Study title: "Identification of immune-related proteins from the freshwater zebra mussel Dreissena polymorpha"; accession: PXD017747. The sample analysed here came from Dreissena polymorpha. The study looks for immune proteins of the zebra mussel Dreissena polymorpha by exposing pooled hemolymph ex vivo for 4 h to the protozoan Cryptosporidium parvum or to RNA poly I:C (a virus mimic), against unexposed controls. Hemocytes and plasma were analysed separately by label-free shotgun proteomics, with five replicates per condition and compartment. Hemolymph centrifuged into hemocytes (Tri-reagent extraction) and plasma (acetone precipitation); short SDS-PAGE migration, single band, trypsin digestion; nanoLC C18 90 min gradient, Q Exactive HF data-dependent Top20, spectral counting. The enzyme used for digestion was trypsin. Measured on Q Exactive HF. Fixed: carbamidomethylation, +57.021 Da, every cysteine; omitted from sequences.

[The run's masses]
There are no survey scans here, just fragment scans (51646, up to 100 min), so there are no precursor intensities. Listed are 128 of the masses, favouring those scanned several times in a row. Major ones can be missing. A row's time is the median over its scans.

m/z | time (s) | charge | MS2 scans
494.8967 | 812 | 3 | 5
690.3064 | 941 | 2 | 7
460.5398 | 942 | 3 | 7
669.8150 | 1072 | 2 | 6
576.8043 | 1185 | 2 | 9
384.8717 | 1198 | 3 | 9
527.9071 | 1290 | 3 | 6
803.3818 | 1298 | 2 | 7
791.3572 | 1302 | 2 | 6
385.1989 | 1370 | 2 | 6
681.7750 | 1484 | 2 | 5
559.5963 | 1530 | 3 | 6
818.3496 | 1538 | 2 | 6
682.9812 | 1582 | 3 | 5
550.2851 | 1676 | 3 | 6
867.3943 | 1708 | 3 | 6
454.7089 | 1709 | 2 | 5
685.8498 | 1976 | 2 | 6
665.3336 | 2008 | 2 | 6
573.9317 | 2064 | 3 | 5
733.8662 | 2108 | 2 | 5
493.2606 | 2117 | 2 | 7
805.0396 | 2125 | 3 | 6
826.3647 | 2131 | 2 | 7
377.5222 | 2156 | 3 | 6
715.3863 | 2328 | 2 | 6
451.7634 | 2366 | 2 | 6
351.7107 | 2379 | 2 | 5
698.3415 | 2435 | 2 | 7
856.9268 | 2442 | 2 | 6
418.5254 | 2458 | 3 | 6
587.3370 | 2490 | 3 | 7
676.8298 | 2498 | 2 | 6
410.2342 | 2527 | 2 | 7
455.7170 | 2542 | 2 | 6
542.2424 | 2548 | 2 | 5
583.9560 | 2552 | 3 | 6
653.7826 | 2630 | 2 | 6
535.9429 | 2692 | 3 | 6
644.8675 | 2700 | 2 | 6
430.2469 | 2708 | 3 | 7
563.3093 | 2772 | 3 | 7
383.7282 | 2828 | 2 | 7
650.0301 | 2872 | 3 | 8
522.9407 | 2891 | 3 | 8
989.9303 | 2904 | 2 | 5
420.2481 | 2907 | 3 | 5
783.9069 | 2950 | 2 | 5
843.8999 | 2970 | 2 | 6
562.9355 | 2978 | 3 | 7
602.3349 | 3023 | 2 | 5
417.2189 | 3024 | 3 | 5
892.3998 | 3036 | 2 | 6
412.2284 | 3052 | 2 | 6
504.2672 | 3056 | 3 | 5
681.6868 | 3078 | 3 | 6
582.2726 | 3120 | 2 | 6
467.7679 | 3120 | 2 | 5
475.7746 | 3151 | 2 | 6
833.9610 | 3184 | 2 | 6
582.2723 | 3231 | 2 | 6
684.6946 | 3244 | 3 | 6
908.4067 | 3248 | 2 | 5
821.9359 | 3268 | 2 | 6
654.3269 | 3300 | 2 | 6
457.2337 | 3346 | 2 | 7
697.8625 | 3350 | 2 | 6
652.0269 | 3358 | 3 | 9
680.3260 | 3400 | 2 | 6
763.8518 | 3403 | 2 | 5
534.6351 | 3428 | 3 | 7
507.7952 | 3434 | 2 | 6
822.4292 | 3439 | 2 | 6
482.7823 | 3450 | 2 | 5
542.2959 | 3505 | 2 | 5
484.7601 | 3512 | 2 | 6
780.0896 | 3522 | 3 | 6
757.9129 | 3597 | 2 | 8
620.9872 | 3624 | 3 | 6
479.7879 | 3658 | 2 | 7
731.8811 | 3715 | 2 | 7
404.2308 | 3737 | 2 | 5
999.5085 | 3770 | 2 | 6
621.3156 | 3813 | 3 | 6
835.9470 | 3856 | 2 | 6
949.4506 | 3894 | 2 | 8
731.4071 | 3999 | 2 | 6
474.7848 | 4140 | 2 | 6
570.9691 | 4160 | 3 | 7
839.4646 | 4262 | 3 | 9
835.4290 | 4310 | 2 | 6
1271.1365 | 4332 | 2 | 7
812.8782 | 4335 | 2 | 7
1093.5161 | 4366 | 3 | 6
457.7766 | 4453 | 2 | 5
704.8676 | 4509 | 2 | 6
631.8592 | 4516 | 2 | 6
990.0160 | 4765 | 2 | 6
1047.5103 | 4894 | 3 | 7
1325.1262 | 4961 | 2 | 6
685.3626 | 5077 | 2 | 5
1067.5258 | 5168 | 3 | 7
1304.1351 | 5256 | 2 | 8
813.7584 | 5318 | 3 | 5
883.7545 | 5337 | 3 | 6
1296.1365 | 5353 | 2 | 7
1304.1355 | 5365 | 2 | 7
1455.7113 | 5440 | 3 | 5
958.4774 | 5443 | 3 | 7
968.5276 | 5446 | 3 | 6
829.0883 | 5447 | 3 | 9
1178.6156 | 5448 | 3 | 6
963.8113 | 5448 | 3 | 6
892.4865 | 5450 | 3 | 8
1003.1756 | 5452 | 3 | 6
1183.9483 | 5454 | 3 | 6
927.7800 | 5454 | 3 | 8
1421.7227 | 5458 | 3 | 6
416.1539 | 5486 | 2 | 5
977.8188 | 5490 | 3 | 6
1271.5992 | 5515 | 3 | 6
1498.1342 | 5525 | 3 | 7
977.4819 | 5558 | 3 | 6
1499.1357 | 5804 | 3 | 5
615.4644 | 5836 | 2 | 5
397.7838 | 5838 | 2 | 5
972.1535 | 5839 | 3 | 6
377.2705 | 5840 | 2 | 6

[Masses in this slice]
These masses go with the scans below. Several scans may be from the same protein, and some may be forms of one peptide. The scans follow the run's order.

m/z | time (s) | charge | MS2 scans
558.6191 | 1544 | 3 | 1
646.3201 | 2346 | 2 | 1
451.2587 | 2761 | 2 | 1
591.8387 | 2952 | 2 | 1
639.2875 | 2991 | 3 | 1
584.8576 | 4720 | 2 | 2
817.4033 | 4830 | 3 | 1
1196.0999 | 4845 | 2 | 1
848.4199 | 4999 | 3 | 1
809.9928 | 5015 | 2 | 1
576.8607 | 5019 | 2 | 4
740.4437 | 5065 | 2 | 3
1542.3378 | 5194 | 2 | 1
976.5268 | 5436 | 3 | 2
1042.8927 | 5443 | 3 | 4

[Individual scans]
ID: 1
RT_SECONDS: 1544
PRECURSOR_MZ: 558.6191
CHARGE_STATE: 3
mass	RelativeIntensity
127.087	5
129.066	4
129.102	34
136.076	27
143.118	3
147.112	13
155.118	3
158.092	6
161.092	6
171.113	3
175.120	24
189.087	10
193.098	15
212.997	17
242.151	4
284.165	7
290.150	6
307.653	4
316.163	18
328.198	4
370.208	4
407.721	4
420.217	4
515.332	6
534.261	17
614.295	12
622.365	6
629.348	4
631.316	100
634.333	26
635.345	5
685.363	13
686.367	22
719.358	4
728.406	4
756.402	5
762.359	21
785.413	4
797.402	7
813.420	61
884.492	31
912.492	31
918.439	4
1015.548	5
Rank 1: IRETQGAGVMPNGTSR
Reliability: high
Protein: S-(hydroxymethyl)glutathione dehydrogenase (DPMN_032745, A0A9D4M778)
Assignments:
  127.087 b2-NH3++
  129.066 GA internal
  158.092 y1-NH3
  161.092 TS-CO internal
  175.120 y1
  189.087 TS internal
  307.653 y6-NH3++
  316.163 y6++
  420.217 y4
  534.261 y5
  614.295 y6-NH3
  631.316 y6
  685.363 b6
  728.406 a7
  756.402 b7
  762.359 y7
  813.420 b8
  884.492 a9
  912.492 b9
  918.439 y9

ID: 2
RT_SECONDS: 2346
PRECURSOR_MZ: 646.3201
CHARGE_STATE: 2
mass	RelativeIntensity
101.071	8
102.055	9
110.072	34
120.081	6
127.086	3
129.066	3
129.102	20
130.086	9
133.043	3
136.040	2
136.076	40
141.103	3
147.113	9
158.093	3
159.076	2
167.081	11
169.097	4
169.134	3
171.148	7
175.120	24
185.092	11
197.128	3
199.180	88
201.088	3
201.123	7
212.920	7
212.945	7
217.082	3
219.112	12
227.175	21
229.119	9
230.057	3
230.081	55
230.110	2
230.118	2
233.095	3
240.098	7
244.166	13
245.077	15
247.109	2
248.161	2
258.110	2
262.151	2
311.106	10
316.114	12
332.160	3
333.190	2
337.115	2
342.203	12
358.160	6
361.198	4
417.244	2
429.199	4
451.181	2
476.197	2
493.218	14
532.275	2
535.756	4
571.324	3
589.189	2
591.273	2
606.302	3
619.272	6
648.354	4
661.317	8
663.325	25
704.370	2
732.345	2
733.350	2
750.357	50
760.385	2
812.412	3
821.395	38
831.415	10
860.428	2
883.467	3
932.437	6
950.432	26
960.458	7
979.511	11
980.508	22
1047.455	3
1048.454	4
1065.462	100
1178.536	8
Rank 1: IIDEASGICASR
Reliability: high
Protein: Uncharacterized protein (DPMN_098192, A0A9D4LBL9)
Assignments:
  102.055 E immonium
  133.043 C(cam) immonium
  158.093 y1-NH3
  159.076 AS internal
  175.120 y1
  199.180 a2
  201.088 EA internal
  201.123 ID-CO internal
  217.082 DE-CO internal
  227.175 b2
  229.119 ID internal
  245.077 DE internal
  262.151 y2
  316.114 DEA internal
  332.160 y6++
  333.190 y3
  342.203 b3
  358.160 IDE internal
  429.199 IDEA internal
  476.197 y4-NH3
  493.218 y4
  606.302 y5
  663.325 y6
  732.345 y7-H2O
  750.357 y7
  821.395 y8
  932.437 y9-H2O
  950.432 y9
  1047.455 y10-H2O
  1048.454 y10-H2O M+1
  1065.462 y10
  1178.536 y11

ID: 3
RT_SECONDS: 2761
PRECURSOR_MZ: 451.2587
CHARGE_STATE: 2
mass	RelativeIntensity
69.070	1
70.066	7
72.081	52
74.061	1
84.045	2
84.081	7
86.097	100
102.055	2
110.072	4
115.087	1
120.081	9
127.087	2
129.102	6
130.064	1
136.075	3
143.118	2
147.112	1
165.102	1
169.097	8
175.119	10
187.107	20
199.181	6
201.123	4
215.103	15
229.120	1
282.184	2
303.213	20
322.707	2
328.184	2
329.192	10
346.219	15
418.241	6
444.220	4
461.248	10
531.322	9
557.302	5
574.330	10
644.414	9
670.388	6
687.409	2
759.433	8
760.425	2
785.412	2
Rank 1: DVIGDVKR
Reliability: very low
Protein: Uncharacterized protein (DPMN_046028, A0A9D4I1W8), if the peptide is right
Assignments:
  72.081 V immonium
  84.081 K-NH3 immonium
  86.097 L/I immonium
  175.119 y1
  187.107 a2
  215.103 b2
  303.213 y2
  328.184 b3
  557.302 y5-NH3
  574.330 y5
  670.388 y6-NH3
  687.409 y6

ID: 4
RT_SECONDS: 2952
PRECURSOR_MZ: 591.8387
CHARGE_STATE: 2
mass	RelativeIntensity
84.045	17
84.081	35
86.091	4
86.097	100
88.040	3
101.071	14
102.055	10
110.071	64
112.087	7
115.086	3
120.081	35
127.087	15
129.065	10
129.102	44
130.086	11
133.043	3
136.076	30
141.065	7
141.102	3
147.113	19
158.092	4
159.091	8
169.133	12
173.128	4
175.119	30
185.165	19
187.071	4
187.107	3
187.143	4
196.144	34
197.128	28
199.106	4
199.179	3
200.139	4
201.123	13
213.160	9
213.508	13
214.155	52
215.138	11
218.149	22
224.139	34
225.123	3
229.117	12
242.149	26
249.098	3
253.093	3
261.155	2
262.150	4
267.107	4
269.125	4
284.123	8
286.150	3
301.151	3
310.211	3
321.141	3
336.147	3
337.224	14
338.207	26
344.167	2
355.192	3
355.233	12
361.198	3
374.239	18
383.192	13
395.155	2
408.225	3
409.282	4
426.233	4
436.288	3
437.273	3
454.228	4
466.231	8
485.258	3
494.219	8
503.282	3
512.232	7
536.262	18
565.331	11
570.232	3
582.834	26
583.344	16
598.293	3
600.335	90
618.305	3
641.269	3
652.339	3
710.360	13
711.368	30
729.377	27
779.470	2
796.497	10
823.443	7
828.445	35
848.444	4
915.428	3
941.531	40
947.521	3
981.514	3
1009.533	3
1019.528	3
Rank 1: QLLVEPEGVAK
Reliability: high
Protein: CD109 antigen (DPMN_108528, A0A9D4K9B4)
Assignments:
  84.045 E-H2O immonium
  84.081 K-NH3 immonium
  86.097 L/I immonium
  101.071 a1
  102.055 E immonium
  129.102 y1-H2O
  130.086 y1-NH3
  147.113 y1
  185.165 LV-CO internal
  187.071 EG internal
  200.139 y2-H2O
  201.123 y2-NH3
  213.160 LV internal
  214.155 a2
  218.149 y2
  224.139 b2-H2O
  225.123 b2-NH3
  229.117 VE internal
  242.149 b2
  284.123 PEG internal
  337.224 b3-H2O
  338.207 b3-NH3
  355.233 b3
  374.239 y4
  383.192 PEGV internal
  436.288 b4-H2O
  437.273 b4-NH3
  454.228 PEGVA internal
  503.282 y5
  565.331 b5-H2O
  582.834 precursor-H2O++
  583.344 b5
  600.335 y6
  711.368 y7-H2O
  729.377 y7
  828.445 y8
  848.444 b8-H2O
  941.531 y9
  947.521 b9-H2O

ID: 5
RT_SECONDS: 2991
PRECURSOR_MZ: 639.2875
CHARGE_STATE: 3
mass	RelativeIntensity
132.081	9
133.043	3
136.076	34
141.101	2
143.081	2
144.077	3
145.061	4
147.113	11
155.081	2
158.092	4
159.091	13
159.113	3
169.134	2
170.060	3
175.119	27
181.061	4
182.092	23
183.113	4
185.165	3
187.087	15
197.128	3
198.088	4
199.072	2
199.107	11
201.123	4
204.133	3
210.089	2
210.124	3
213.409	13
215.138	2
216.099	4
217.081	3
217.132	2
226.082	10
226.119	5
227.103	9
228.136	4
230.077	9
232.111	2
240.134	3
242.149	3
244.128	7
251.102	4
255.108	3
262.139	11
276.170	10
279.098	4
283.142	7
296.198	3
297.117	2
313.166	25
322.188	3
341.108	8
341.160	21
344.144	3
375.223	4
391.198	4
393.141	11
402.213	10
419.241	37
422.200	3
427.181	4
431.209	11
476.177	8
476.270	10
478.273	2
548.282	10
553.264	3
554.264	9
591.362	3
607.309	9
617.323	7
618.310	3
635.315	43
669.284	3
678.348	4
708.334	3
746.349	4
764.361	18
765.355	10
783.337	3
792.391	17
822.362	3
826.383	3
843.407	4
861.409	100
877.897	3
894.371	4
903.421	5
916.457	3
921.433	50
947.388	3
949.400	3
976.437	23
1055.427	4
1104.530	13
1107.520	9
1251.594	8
Rank 1: GSQNDYFKDPESEPFR
Reliability: high
Protein: RRM domain-containing protein (DPMN_075647, A0A9D3YKS8)
Assignments:
  136.076 Y immonium
  145.061 b2
  158.092 y1-NH3
  175.119 y1
  198.088 SQ-H2O internal
  199.072 ES-H2O internal
  199.107 PE-CO internal
  210.124 y3++
  216.099 SQ internal
  217.081 ES internal
  227.103 PE internal
  230.077 ND internal
  244.128 KD internal
  251.102 DY-CO internal
  255.108 b3-H2O
  276.170 FK internal
  279.098 DY internal
  322.188 y2
  391.198 FKD internal
  393.141 NDY internal
  402.213 y3-NH3
  419.241 y3
  422.200 y7-H2O++
  431.209 y7++
  548.282 y4
  554.264 DYFK internal
  635.315 y5
  746.349 y6-H2O
  764.361 y6
  765.355 y12++
  822.362 y13++
  843.407 y7-H2O
  861.409 y7
  976.437 y8
  1104.530 y9
  1251.594 y10

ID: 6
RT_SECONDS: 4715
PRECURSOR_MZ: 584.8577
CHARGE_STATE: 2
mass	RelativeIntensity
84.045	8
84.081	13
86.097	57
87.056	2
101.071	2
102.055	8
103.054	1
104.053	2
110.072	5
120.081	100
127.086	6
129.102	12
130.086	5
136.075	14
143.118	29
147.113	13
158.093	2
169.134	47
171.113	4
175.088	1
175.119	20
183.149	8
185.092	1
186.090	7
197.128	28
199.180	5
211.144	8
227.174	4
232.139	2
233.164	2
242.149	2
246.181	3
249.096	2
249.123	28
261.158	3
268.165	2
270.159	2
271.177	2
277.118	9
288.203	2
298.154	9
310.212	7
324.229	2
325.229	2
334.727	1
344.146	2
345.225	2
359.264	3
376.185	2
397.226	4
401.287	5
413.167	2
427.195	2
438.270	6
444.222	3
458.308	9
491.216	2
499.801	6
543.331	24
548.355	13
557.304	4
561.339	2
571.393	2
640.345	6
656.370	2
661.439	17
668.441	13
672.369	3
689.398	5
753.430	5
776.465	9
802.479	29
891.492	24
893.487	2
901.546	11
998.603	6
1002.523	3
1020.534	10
Rank 1: GLPVLQW[Oxidation]LVK
Reliability: fairly high
Protein: Alpha-macroglobulin receptor-binding domain-containing protein (DPMN_108714, A0A9D4K9B6)
Assignments:
  84.045 Q-NH3 immonium
  84.081 K-NH3 immonium
  86.097 L/I immonium
  101.071 Q immonium
  129.102 y1-H2O
  130.086 y1-NH3
  143.118 a2
  147.113 y1
  171.113 b2
  246.181 y2
  268.165 b3
  310.212 LPV internal
  359.264 y3
  438.270 PVLQ internal
  444.222 LQW[Oxidation] internal
  499.801 y8++
  543.331 y4-H2O
  557.304 LQW[Oxidation]L internal
  561.339 y4
  640.345 PVLQW[Oxidation] internal
  672.369 y5-NH3
  689.398 y5
  753.430 PVLQW[Oxidation]L internal
  802.479 y6
  901.546 y7
  998.603 y8

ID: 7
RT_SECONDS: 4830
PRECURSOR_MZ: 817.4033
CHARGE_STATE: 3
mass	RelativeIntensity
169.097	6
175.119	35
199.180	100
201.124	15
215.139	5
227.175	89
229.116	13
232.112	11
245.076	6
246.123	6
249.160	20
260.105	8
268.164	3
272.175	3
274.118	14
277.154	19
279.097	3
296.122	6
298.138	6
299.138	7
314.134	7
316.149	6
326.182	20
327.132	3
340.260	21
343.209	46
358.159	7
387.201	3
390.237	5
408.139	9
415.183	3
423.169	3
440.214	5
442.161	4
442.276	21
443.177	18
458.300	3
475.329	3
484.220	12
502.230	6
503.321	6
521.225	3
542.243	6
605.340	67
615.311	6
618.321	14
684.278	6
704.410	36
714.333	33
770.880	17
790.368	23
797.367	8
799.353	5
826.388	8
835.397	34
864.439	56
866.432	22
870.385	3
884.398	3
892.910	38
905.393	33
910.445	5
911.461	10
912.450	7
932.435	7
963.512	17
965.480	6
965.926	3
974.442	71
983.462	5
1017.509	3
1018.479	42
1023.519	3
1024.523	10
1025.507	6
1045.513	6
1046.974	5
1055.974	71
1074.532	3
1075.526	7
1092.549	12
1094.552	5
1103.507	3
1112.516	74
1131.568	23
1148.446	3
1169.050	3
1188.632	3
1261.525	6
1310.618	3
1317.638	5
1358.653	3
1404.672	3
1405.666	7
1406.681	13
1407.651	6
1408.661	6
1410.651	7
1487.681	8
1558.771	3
Rank 1: LILYYDEIPSEEVCVYVPAR plus a sodium ion in place of a proton (+21.982 Da), site not determined
Reliability: fairly high
Protein: Alpha-macroglobulin receptor-binding domain-containing protein (DPMN_108714, A0A9D4K9B6)
Assignments:
  169.097 PA internal
  175.119 y1
  199.180 a2
  201.124 EV-CO internal
  227.175 b2
  229.116 EV internal
  232.112 VC-CO internal
  249.160 LY-CO internal
  260.105 VC internal
  268.164 VPA internal
  277.154 LY internal
  279.097 YD internal
  296.122 PSE-H2O internal
  299.138 YY-CO internal
  314.134 PSE internal
  326.182 y3-NH3
  327.132 YY internal
  340.260 b3
  343.209 y3
  358.159 EEV internal
  390.237 ILY internal
  423.169 CVY internal
  442.161 YYD internal
  442.276 y4
  443.177 PSEE internal
  475.329 a4
  503.321 b4
  542.243 PSEEV internal
  605.340 y5
  704.410 y6
  826.388 y14-H2O++
  835.397 y14++
  864.439 y7
  884.398 y15-NH3++
  892.910 y15++
  932.435 b7
  963.512 y8
  965.926 y16-NH3++
  974.442 y16++
  1045.513 b8
  1046.974 y17-H2O++
  1055.974 y17++
  1074.532 y9-H2O
  1075.526 y9-NH3
  1092.549 y9
  1103.507 y18-H2O++
  1112.516 y18++
  1169.050 y19++
  1358.653 b11
  1405.666 y12
  1487.681 b12

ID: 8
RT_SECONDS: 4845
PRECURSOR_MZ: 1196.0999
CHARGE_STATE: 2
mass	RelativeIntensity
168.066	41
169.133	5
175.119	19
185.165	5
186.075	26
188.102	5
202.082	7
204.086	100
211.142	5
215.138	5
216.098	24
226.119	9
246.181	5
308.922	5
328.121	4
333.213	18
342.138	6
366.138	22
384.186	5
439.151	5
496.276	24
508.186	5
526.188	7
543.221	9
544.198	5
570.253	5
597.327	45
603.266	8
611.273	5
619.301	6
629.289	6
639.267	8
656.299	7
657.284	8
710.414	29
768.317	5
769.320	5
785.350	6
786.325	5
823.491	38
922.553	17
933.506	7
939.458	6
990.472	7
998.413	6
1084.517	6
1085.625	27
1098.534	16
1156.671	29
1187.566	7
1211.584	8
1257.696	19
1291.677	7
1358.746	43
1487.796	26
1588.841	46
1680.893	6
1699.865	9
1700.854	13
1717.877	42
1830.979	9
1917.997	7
Rank 1: NTGSNSLETETTAYVLLTYSVK
Reliability: high
Protein: Alpha-macroglobulin receptor-binding domain-containing protein (DPMN_108714, A0A9D4K9B6)
Assignments:
  188.102 a2
  202.082 SN internal
  215.138 LT internal
  216.098 b2
  246.181 y2
  333.213 y3
  342.138 b4-H2O
  496.276 y4
  543.221 b6-H2O
  544.198 b6-NH3
  597.327 y5
  656.299 b7-H2O
  657.284 b7-NH3
  710.414 y6
  785.350 b8-H2O
  786.325 b8-NH3
  823.491 y7
  922.553 y8
  1085.625 y9
  1156.671 y10
  1187.566 precursor-NH3++
  1257.696 y11
  1358.746 y12
  1487.796 y13
  1588.841 y14
  1699.865 y15-H2O
  1700.854 y15-NH3
  1717.877 y15
  1830.979 y16
  1917.997 y17

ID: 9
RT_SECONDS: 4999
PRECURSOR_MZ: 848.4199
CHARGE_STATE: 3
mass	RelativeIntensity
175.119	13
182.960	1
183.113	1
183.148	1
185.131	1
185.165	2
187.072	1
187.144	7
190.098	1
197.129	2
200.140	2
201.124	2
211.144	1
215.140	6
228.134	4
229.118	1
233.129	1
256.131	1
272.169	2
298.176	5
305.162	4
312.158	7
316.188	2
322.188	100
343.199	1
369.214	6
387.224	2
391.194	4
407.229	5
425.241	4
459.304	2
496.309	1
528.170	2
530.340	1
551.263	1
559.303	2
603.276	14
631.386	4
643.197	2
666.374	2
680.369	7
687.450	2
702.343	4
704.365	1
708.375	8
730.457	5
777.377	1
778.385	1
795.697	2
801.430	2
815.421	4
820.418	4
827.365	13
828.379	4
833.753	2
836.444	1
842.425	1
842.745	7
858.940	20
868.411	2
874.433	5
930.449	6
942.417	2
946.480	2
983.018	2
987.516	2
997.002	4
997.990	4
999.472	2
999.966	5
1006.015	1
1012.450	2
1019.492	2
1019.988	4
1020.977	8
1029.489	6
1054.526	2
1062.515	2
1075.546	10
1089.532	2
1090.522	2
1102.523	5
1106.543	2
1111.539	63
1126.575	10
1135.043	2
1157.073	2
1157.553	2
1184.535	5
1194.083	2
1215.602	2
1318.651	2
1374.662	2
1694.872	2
Rank 1: no reliable match

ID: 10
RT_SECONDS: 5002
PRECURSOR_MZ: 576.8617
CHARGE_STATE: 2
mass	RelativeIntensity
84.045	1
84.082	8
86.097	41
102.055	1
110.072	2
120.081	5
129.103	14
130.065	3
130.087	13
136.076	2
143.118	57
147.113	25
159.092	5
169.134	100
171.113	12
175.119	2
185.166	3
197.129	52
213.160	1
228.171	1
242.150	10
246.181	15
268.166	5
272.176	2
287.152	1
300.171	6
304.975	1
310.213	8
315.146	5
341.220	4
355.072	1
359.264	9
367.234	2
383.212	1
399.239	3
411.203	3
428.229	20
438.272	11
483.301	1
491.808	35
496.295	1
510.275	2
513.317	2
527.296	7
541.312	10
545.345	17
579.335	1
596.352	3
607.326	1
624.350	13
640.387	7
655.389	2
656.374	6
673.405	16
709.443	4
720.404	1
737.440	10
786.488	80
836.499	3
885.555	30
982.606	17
Against scan 6, the neutral mass is about 15.99 Da lighter. Recurring here: that scan's b2, b3, y1, y2 and y3. Moved by the same mass: scan 6's y4 to 545.345, y5 to 673.405, y6 to 786.488, y7 to 885.555, y8 to 982.606.
Rank 1: GLPVLQWLVK
Reliability: high
Protein: Alpha-macroglobulin receptor-binding domain-containing protein (DPMN_108714, A0A9D4K9B6)
Assignments:
  84.045 Q-NH3 immonium
  84.082 K-NH3 immonium
  86.097 L/I immonium
  129.103 y1-H2O
  130.087 y1-NH3
  143.118 a2
  147.113 y1
  159.092 W immonium
  169.134 PV-CO internal
  171.113 b2
  185.166 VL-CO internal
  197.129 PV internal
  213.160 VL internal
  228.171 y2-H2O
  242.150 LQ internal
  246.181 y2
  268.166 b3
  272.176 WL-CO internal
  287.152 QW-CO internal
  300.171 WL internal
  310.213 LPV internal
  315.146 QW internal
  341.220 VLQ internal
  359.264 y3
  367.234 b4
  399.239 WLV internal
  428.229 LQW internal
  438.272 PVLQ internal
  491.808 y8++
  527.296 VLQW internal
  541.312 LQWL internal
  545.345 y4
  624.350 PVLQW internal
  656.374 y5-NH3
  673.405 y5
  737.440 PVLQWL internal
  786.488 y6
  885.555 y7
  982.606 y8

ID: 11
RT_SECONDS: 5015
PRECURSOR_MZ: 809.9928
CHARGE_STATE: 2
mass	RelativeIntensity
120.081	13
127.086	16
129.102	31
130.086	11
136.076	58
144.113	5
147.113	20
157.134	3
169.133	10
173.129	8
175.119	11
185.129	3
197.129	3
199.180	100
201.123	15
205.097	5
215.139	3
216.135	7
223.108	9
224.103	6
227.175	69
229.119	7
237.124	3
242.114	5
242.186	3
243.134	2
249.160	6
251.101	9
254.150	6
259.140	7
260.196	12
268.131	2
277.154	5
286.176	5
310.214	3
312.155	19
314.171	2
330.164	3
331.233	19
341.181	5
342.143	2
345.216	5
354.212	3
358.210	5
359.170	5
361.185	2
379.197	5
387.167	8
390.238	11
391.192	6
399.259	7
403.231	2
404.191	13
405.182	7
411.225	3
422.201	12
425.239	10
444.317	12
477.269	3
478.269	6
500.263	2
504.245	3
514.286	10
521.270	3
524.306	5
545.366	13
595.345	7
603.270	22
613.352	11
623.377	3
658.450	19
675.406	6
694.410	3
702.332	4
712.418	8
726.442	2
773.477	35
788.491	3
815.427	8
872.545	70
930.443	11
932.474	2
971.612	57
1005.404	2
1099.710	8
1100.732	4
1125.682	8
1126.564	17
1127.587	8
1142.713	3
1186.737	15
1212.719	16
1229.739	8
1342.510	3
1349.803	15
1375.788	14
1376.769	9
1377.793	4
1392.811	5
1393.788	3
Rank 1: LIYSK[Carbamyl]VVDLTLAIK
Reliability: fairly high
Protein: Alpha-macroglobulin receptor-binding domain-containing protein (DPMN_108714, A0A9D4K9B6)
Assignments:
  129.102 y1-H2O
  130.086 y1-NH3
  136.076 Y immonium
  147.113 y1
  157.134 LA-CO internal
  185.129 LA internal
  197.129 LT-H2O internal
  199.180 a2
  201.123 DL-CO internal
  215.139 LT internal
  223.108 YS-CO internal
  227.175 b2
  229.119 DL internal
  242.186 y2-H2O
  249.160 IY-CO internal
  251.101 YS internal
  259.140 SK[Carbamyl] internal
  260.196 y2
  277.154 IY internal
  286.176 TLA internal
  312.155 DLT-H2O internal
  314.171 VVD internal
  330.164 DLT internal
  331.233 y3
  358.210 SK[Carbamyl]V internal
  390.238 b3
  399.259 LTLA internal
  404.191 YSK[Carbamyl]-H2O internal
  422.201 YSK[Carbamyl] internal
  444.317 y4
  477.269 b4
  521.270 YSK[Carbamyl]V internal
  545.366 y5
  658.450 y6
  773.477 y7
  872.545 y8
  971.612 y9
  1125.682 y10-NH3
  1142.713 y10
  1212.719 y11-NH3
  1229.739 y11
  1375.788 y12-NH3
  1392.811 y12

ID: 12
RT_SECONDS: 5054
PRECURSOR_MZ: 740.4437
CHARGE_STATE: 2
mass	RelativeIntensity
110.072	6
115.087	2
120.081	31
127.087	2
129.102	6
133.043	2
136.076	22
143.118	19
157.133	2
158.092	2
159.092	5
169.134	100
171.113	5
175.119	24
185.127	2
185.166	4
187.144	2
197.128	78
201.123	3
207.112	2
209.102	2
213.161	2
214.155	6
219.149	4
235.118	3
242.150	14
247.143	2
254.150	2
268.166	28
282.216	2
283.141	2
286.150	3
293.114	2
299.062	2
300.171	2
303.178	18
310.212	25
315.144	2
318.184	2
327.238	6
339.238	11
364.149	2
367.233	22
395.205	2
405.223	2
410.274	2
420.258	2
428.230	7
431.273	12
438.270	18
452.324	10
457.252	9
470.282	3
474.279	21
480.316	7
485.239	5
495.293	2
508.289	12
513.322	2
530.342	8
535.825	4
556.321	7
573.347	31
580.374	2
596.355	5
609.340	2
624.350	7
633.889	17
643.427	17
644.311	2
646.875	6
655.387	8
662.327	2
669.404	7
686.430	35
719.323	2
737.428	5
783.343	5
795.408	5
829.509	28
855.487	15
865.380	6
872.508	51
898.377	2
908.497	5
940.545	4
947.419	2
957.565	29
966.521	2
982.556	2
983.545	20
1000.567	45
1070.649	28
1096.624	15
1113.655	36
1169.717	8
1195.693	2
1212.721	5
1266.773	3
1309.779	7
Compared with scan 10, this peptide measures about 327.16 Da heavier. Shared peaks include scan 10's b2, b3 and b4. Shifted by that mass: scan 10's y1 to 474.279 (y3 here), y2 to 573.347 (y4 here), y3 to 686.430 (y5 here), y4 to 872.508 (y6 here), y5 to 1000.567 (y7 here).
Rank 1: GLPVLQWLVK[Carbamyl]QR
Reliability: fairly high
Protein: Alpha-macroglobulin receptor-binding domain-containing protein (DPMN_108714, A0A9D4K9B6)
Assignments:
  143.118 a2
  158.092 y1-NH3
  159.092 W immonium
  169.134 PV-CO internal
  171.113 b2
  175.119 y1
  185.166 VL-CO internal
  197.128 PV internal
  213.161 VL internal
  214.155 LQ-CO internal
  242.150 LQ internal
  268.166 b3
  286.150 y2-NH3
  300.171 WL internal
  303.178 y2
  310.212 LPV internal
  315.144 QW internal
  339.238 a4
  367.233 b4
  428.230 LQW internal
  438.270 PVLQ internal
  452.324 a5
  457.252 y3-NH3
  474.279 y3
  480.316 b5
  556.321 y4-NH3
  573.347 y4
  624.350 PVLQW internal
  646.875 y10-NH3++
  655.387 y10++
  669.404 y5-NH3
  686.430 y5
  855.487 y6-NH3
  872.508 y6
  983.545 y7-NH3
  1000.567 y7
  1096.624 y8-NH3
  1113.655 y8
  1195.693 y9-NH3
  1212.721 y9
  1309.779 y10

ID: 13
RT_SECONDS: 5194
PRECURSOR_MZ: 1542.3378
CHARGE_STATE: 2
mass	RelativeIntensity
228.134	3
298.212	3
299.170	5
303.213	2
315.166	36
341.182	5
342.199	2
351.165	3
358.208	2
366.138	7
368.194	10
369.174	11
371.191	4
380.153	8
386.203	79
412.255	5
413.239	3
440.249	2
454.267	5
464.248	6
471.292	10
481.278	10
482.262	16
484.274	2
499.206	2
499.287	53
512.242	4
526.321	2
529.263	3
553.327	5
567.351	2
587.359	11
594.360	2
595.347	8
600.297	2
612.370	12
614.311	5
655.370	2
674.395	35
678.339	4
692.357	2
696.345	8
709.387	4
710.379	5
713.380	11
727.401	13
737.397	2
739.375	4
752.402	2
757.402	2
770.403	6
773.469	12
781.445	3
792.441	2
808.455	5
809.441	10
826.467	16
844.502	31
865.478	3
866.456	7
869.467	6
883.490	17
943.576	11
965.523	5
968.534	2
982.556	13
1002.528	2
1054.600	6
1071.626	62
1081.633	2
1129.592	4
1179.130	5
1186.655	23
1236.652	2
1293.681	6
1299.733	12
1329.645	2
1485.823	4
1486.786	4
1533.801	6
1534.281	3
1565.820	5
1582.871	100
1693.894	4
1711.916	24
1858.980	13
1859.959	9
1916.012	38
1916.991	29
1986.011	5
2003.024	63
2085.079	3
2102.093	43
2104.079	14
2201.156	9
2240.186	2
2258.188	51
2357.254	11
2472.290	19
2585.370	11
Rank 1: SNLAIIDVGVVSGFEPWLDQVAVSGNLKR
Reliability: high
Protein: Alpha-macroglobulin receptor-binding domain-containing protein (DPMN_108714, A0A9D4K9B6)
Assignments:
  228.134 NL internal
  298.212 LAI internal
  299.170 NLA internal
  303.213 y2
  315.166 b3
  358.208 a4
  368.194 b4-H2O
  369.174 b4-NH3
  371.191 DVGV internal
  386.203 b4
  412.255 NLAI internal
  413.239 AIID internal
  471.292 a5
  481.278 b5-H2O
  482.262 b5-NH3
  499.287 b5
  587.359 y5
  594.360 b6-H2O
  595.347 b6-NH3
  612.370 b6
  674.395 y6
  709.387 b7-H2O
  710.379 b7-NH3
  727.401 b7
  739.375 PWLDQV internal
  773.469 y7
  808.455 b8-H2O
  809.441 b8-NH3
  826.467 b8
  844.502 y8
  865.478 b9-H2O
  866.456 b9-NH3
  883.490 b9
  943.576 y9
  965.523 b10-NH3
  982.556 b10
  1054.600 y10-NH3
  1071.626 y10
  1081.633 b11
  1129.592 y21++
  1179.130 y22++
  1186.655 y11
  1236.652 y23++
  1299.733 y12
  1485.823 y13
  1533.801 precursor-NH3++
  1565.820 y14-NH3
  1582.871 y14
  1693.894 y15-H2O
  1711.916 y15
  1858.980 y16
  1916.012 y17
  1986.011 y18-NH3
  2003.024 y18
  2085.079 y19-NH3
  2102.093 y19
  2201.156 y20
  2240.186 b21
  2258.188 y21
  2357.254 y22
  2472.290 y23
  2585.370 y24

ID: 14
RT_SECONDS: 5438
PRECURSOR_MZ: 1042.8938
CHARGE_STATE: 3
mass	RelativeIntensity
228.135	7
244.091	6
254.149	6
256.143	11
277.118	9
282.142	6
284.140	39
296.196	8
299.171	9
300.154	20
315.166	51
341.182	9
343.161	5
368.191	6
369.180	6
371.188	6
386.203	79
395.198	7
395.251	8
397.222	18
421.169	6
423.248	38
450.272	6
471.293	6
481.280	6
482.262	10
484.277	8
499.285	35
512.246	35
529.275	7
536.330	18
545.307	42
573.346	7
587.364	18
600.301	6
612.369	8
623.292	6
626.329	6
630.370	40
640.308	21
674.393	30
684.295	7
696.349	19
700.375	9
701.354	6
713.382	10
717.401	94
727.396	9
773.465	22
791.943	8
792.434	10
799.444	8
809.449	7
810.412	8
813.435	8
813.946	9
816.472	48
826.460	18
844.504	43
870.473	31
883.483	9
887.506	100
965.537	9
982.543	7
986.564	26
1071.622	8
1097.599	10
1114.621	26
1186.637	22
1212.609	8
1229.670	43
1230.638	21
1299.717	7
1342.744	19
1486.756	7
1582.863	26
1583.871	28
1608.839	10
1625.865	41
Against scan 13, this peptide measures about 43.00 Da heavier. Shared peaks include that scan's b3, b4, b5, b6, b7, b8, b9 and b10. Shifted by that mass: scan 13's y5 to 630.370, y6 to 717.401, y7 to 816.472, y8 to 887.506, y9 to 986.564.
Rank 1: SNLAIIDVGVVSGFEPWLDQVAVSGNLK[Carbamyl]R
Reliability: fairly high
Protein: Alpha-macroglobulin receptor-binding domain-containing protein (DPMN_108714, A0A9D4K9B6)
Assignments:
  228.135 NL internal
  244.091 DQ internal
  256.143 PW-CO internal
  277.118 FE internal
  284.140 PW internal
  299.171 NLA internal
  315.166 b3
  343.161 DQV internal
  368.191 b4-H2O
  369.180 b4-NH3
  386.203 b4
  397.222 PWL internal
  421.169 SGFE internal
  471.293 a5
  481.280 b5-H2O
  482.262 b5-NH3
  499.285 b5
  512.246 PWLD internal
  573.346 y4
  612.369 b6
  630.370 y5
  640.308 PWLDQ internal
  700.375 y6-NH3
  717.401 y6
  727.396 b7
  799.444 y7-NH3
  809.449 b8-NH3
  813.435 y14++
  816.472 y7
  826.460 b8
  870.473 y8-NH3
  883.483 b9
  887.506 y8
  965.537 b10-NH3
  982.543 b10
  986.564 y9
  1097.599 y10-NH3
  1114.621 y10
  1212.609 y11-NH3
  1229.670 y11
  1342.744 y12
  1608.839 y14-NH3
  1625.865 y14

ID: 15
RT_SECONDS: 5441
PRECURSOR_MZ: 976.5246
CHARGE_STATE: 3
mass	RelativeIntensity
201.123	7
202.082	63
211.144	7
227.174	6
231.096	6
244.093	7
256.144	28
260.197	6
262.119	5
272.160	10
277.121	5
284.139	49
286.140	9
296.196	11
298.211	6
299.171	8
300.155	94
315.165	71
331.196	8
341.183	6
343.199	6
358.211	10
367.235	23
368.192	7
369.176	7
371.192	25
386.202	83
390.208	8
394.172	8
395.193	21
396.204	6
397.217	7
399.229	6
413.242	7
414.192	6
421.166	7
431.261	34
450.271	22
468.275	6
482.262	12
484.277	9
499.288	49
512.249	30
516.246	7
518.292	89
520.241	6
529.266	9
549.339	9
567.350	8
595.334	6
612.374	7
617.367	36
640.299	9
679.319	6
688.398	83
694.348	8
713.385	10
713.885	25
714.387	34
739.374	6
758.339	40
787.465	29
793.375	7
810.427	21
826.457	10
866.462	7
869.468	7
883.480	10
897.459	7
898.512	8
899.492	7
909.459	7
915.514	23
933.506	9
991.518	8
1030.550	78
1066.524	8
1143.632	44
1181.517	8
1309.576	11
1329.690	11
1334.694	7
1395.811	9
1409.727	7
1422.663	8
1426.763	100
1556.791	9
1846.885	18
Relative to scan 13, the neutral mass is about 156.11 Da lighter. Recurring here: scan 13's b3, b4, b5, b6, b8 and b9. Moved by the same mass: scan 13's y5 to 431.261 (y4 here), y6 to 518.292 (y5 here), y7 to 617.367 (y6 here), y8 to 688.398 (y7 here), y9 to 787.465 (y8 here).
Rank 1: SNLAIIDVGVVSGFEPWLDQVAVSGNLK
Reliability: high
Protein: Alpha-macroglobulin receptor-binding domain-containing protein (DPMN_108714, A0A9D4K9B6)
Assignments:
  202.082 b2
  227.174 II internal
  244.093 DQ internal
  256.144 PW-CO internal
  260.197 y2
  284.139 PW internal
  298.211 LAI internal
  299.171 NLA internal
  315.165 b3
  343.199 GVVS internal
  368.192 b4-H2O
  369.176 b4-NH3
  371.192 DVGV internal
  386.202 b4
  413.242 AIID internal
  431.261 y4
  482.262 b5-NH3
  499.288 b5
  512.249 PWLD internal
  518.292 y5
  595.334 b6-NH3
  612.374 b6
  617.367 y6
  688.398 y7
  713.885 y13++
  714.387 y13++ M+1
  739.374 PWLDQV internal
  787.465 y8
  826.457 b8
  866.462 b9-NH3
  883.480 b9
  898.512 y9-NH3
  915.514 y9
  1030.550 y10
  1143.632 y11
  1329.690 y12
  1409.727 y13-NH3
  1426.763 y13

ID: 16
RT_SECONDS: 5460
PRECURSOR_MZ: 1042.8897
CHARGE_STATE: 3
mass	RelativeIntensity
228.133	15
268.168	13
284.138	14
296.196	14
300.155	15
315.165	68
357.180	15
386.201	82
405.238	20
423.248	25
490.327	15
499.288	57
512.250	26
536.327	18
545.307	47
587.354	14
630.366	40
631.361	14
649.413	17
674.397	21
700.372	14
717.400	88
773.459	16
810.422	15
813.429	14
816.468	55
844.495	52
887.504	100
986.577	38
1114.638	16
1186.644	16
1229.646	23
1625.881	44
Rank 1: SNLAIIDVGVVSGFEPWLDQVAVSGNLK[Carbamyl]R
Reliability: low
Protein: Alpha-macroglobulin receptor-binding domain-containing protein (DPMN_108714, A0A9D4K9B6), if the peptide is right
Assignments:
  228.133 NL internal
  284.138 PW internal
  315.165 b3
  386.201 b4
  499.288 b5
  512.250 PWLD internal
  630.366 y5
  700.372 y6-NH3
  717.400 y6
  813.429 y14++
  816.468 y7
  887.504 y8
  986.577 y9
  1114.638 y10
  1229.646 y11
  1625.881 y14

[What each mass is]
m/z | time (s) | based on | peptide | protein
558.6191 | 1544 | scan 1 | IRETQGAGVMPNGTSR | S-(hydroxymethyl)glutathione dehydrogenase (A0A9D4M778)
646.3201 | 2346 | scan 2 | IIDEASGICASR | Uncharacterized protein (A0A9D4LBL9)
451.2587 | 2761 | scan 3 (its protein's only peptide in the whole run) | DVIGDVKR (only a guess) | Uncharacterized protein (A0A9D4I1W8), if the peptide is right (rests on one peptide)
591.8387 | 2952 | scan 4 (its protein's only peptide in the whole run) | QLLVEPEGVAK | CD109 antigen (A0A9D4K9B4) (rests on one peptide)
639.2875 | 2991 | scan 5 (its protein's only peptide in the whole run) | GSQNDYFKDPESEPFR | RRM domain-containing protein (A0A9D3YKS8) (rests on one peptide)
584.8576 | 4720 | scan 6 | GLPVLQW[Oxidation]LVK | Alpha-macroglobulin receptor-binding domain-containing protein (A0A9D4K9B6)
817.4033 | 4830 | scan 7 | LILYYDEIPSEEVCVYVPAR, carrying a sodium ion in place of a proton (+21.982 Da) at an undetermined site | Alpha-macroglobulin receptor-binding domain-containing protein (A0A9D4K9B6)
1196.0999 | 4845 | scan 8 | NTGSNSLETETTAYVLLTYSVK | Alpha-macroglobulin receptor-binding domain-containing protein (A0A9D4K9B6)
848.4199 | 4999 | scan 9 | unknown | -
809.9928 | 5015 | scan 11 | LIYSK[Carbamyl]VVDLTLAIK | Alpha-macroglobulin receptor-binding domain-containing protein (A0A9D4K9B6)
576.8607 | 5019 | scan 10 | GLPVLQWLVK | Alpha-macroglobulin receptor-binding domain-containing protein (A0A9D4K9B6)
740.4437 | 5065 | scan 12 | GLPVLQWLVK[Carbamyl]QR | Alpha-macroglobulin receptor-binding domain-containing protein (A0A9D4K9B6)
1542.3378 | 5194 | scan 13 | SNLAIIDVGVVSGFEPWLDQVAVSGNLKR | Alpha-macroglobulin receptor-binding domain-containing protein (A0A9D4K9B6)
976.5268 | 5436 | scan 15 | SNLAIIDVGVVSGFEPWLDQVAVSGNLK | Alpha-macroglobulin receptor-binding domain-containing protein (A0A9D4K9B6)
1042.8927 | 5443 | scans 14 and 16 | SNLAIIDVGVVSGFEPWLDQVAVSGNLK[Carbamyl]R | Alpha-macroglobulin receptor-binding domain-containing protein (A0A9D4K9B6)

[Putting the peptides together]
- Scans 6, 7, 8, 10, 11, 12, 13, 14 and 15: 7 peptides of Alpha-macroglobulin receptor-binding domain-containing protein (DPMN_108714, A0A9D4K9B6). These scans cover residues 46-67, 73-84, 109-122, 215-243 and 251-270 of its 332 residues. Scan 16 may belong here too.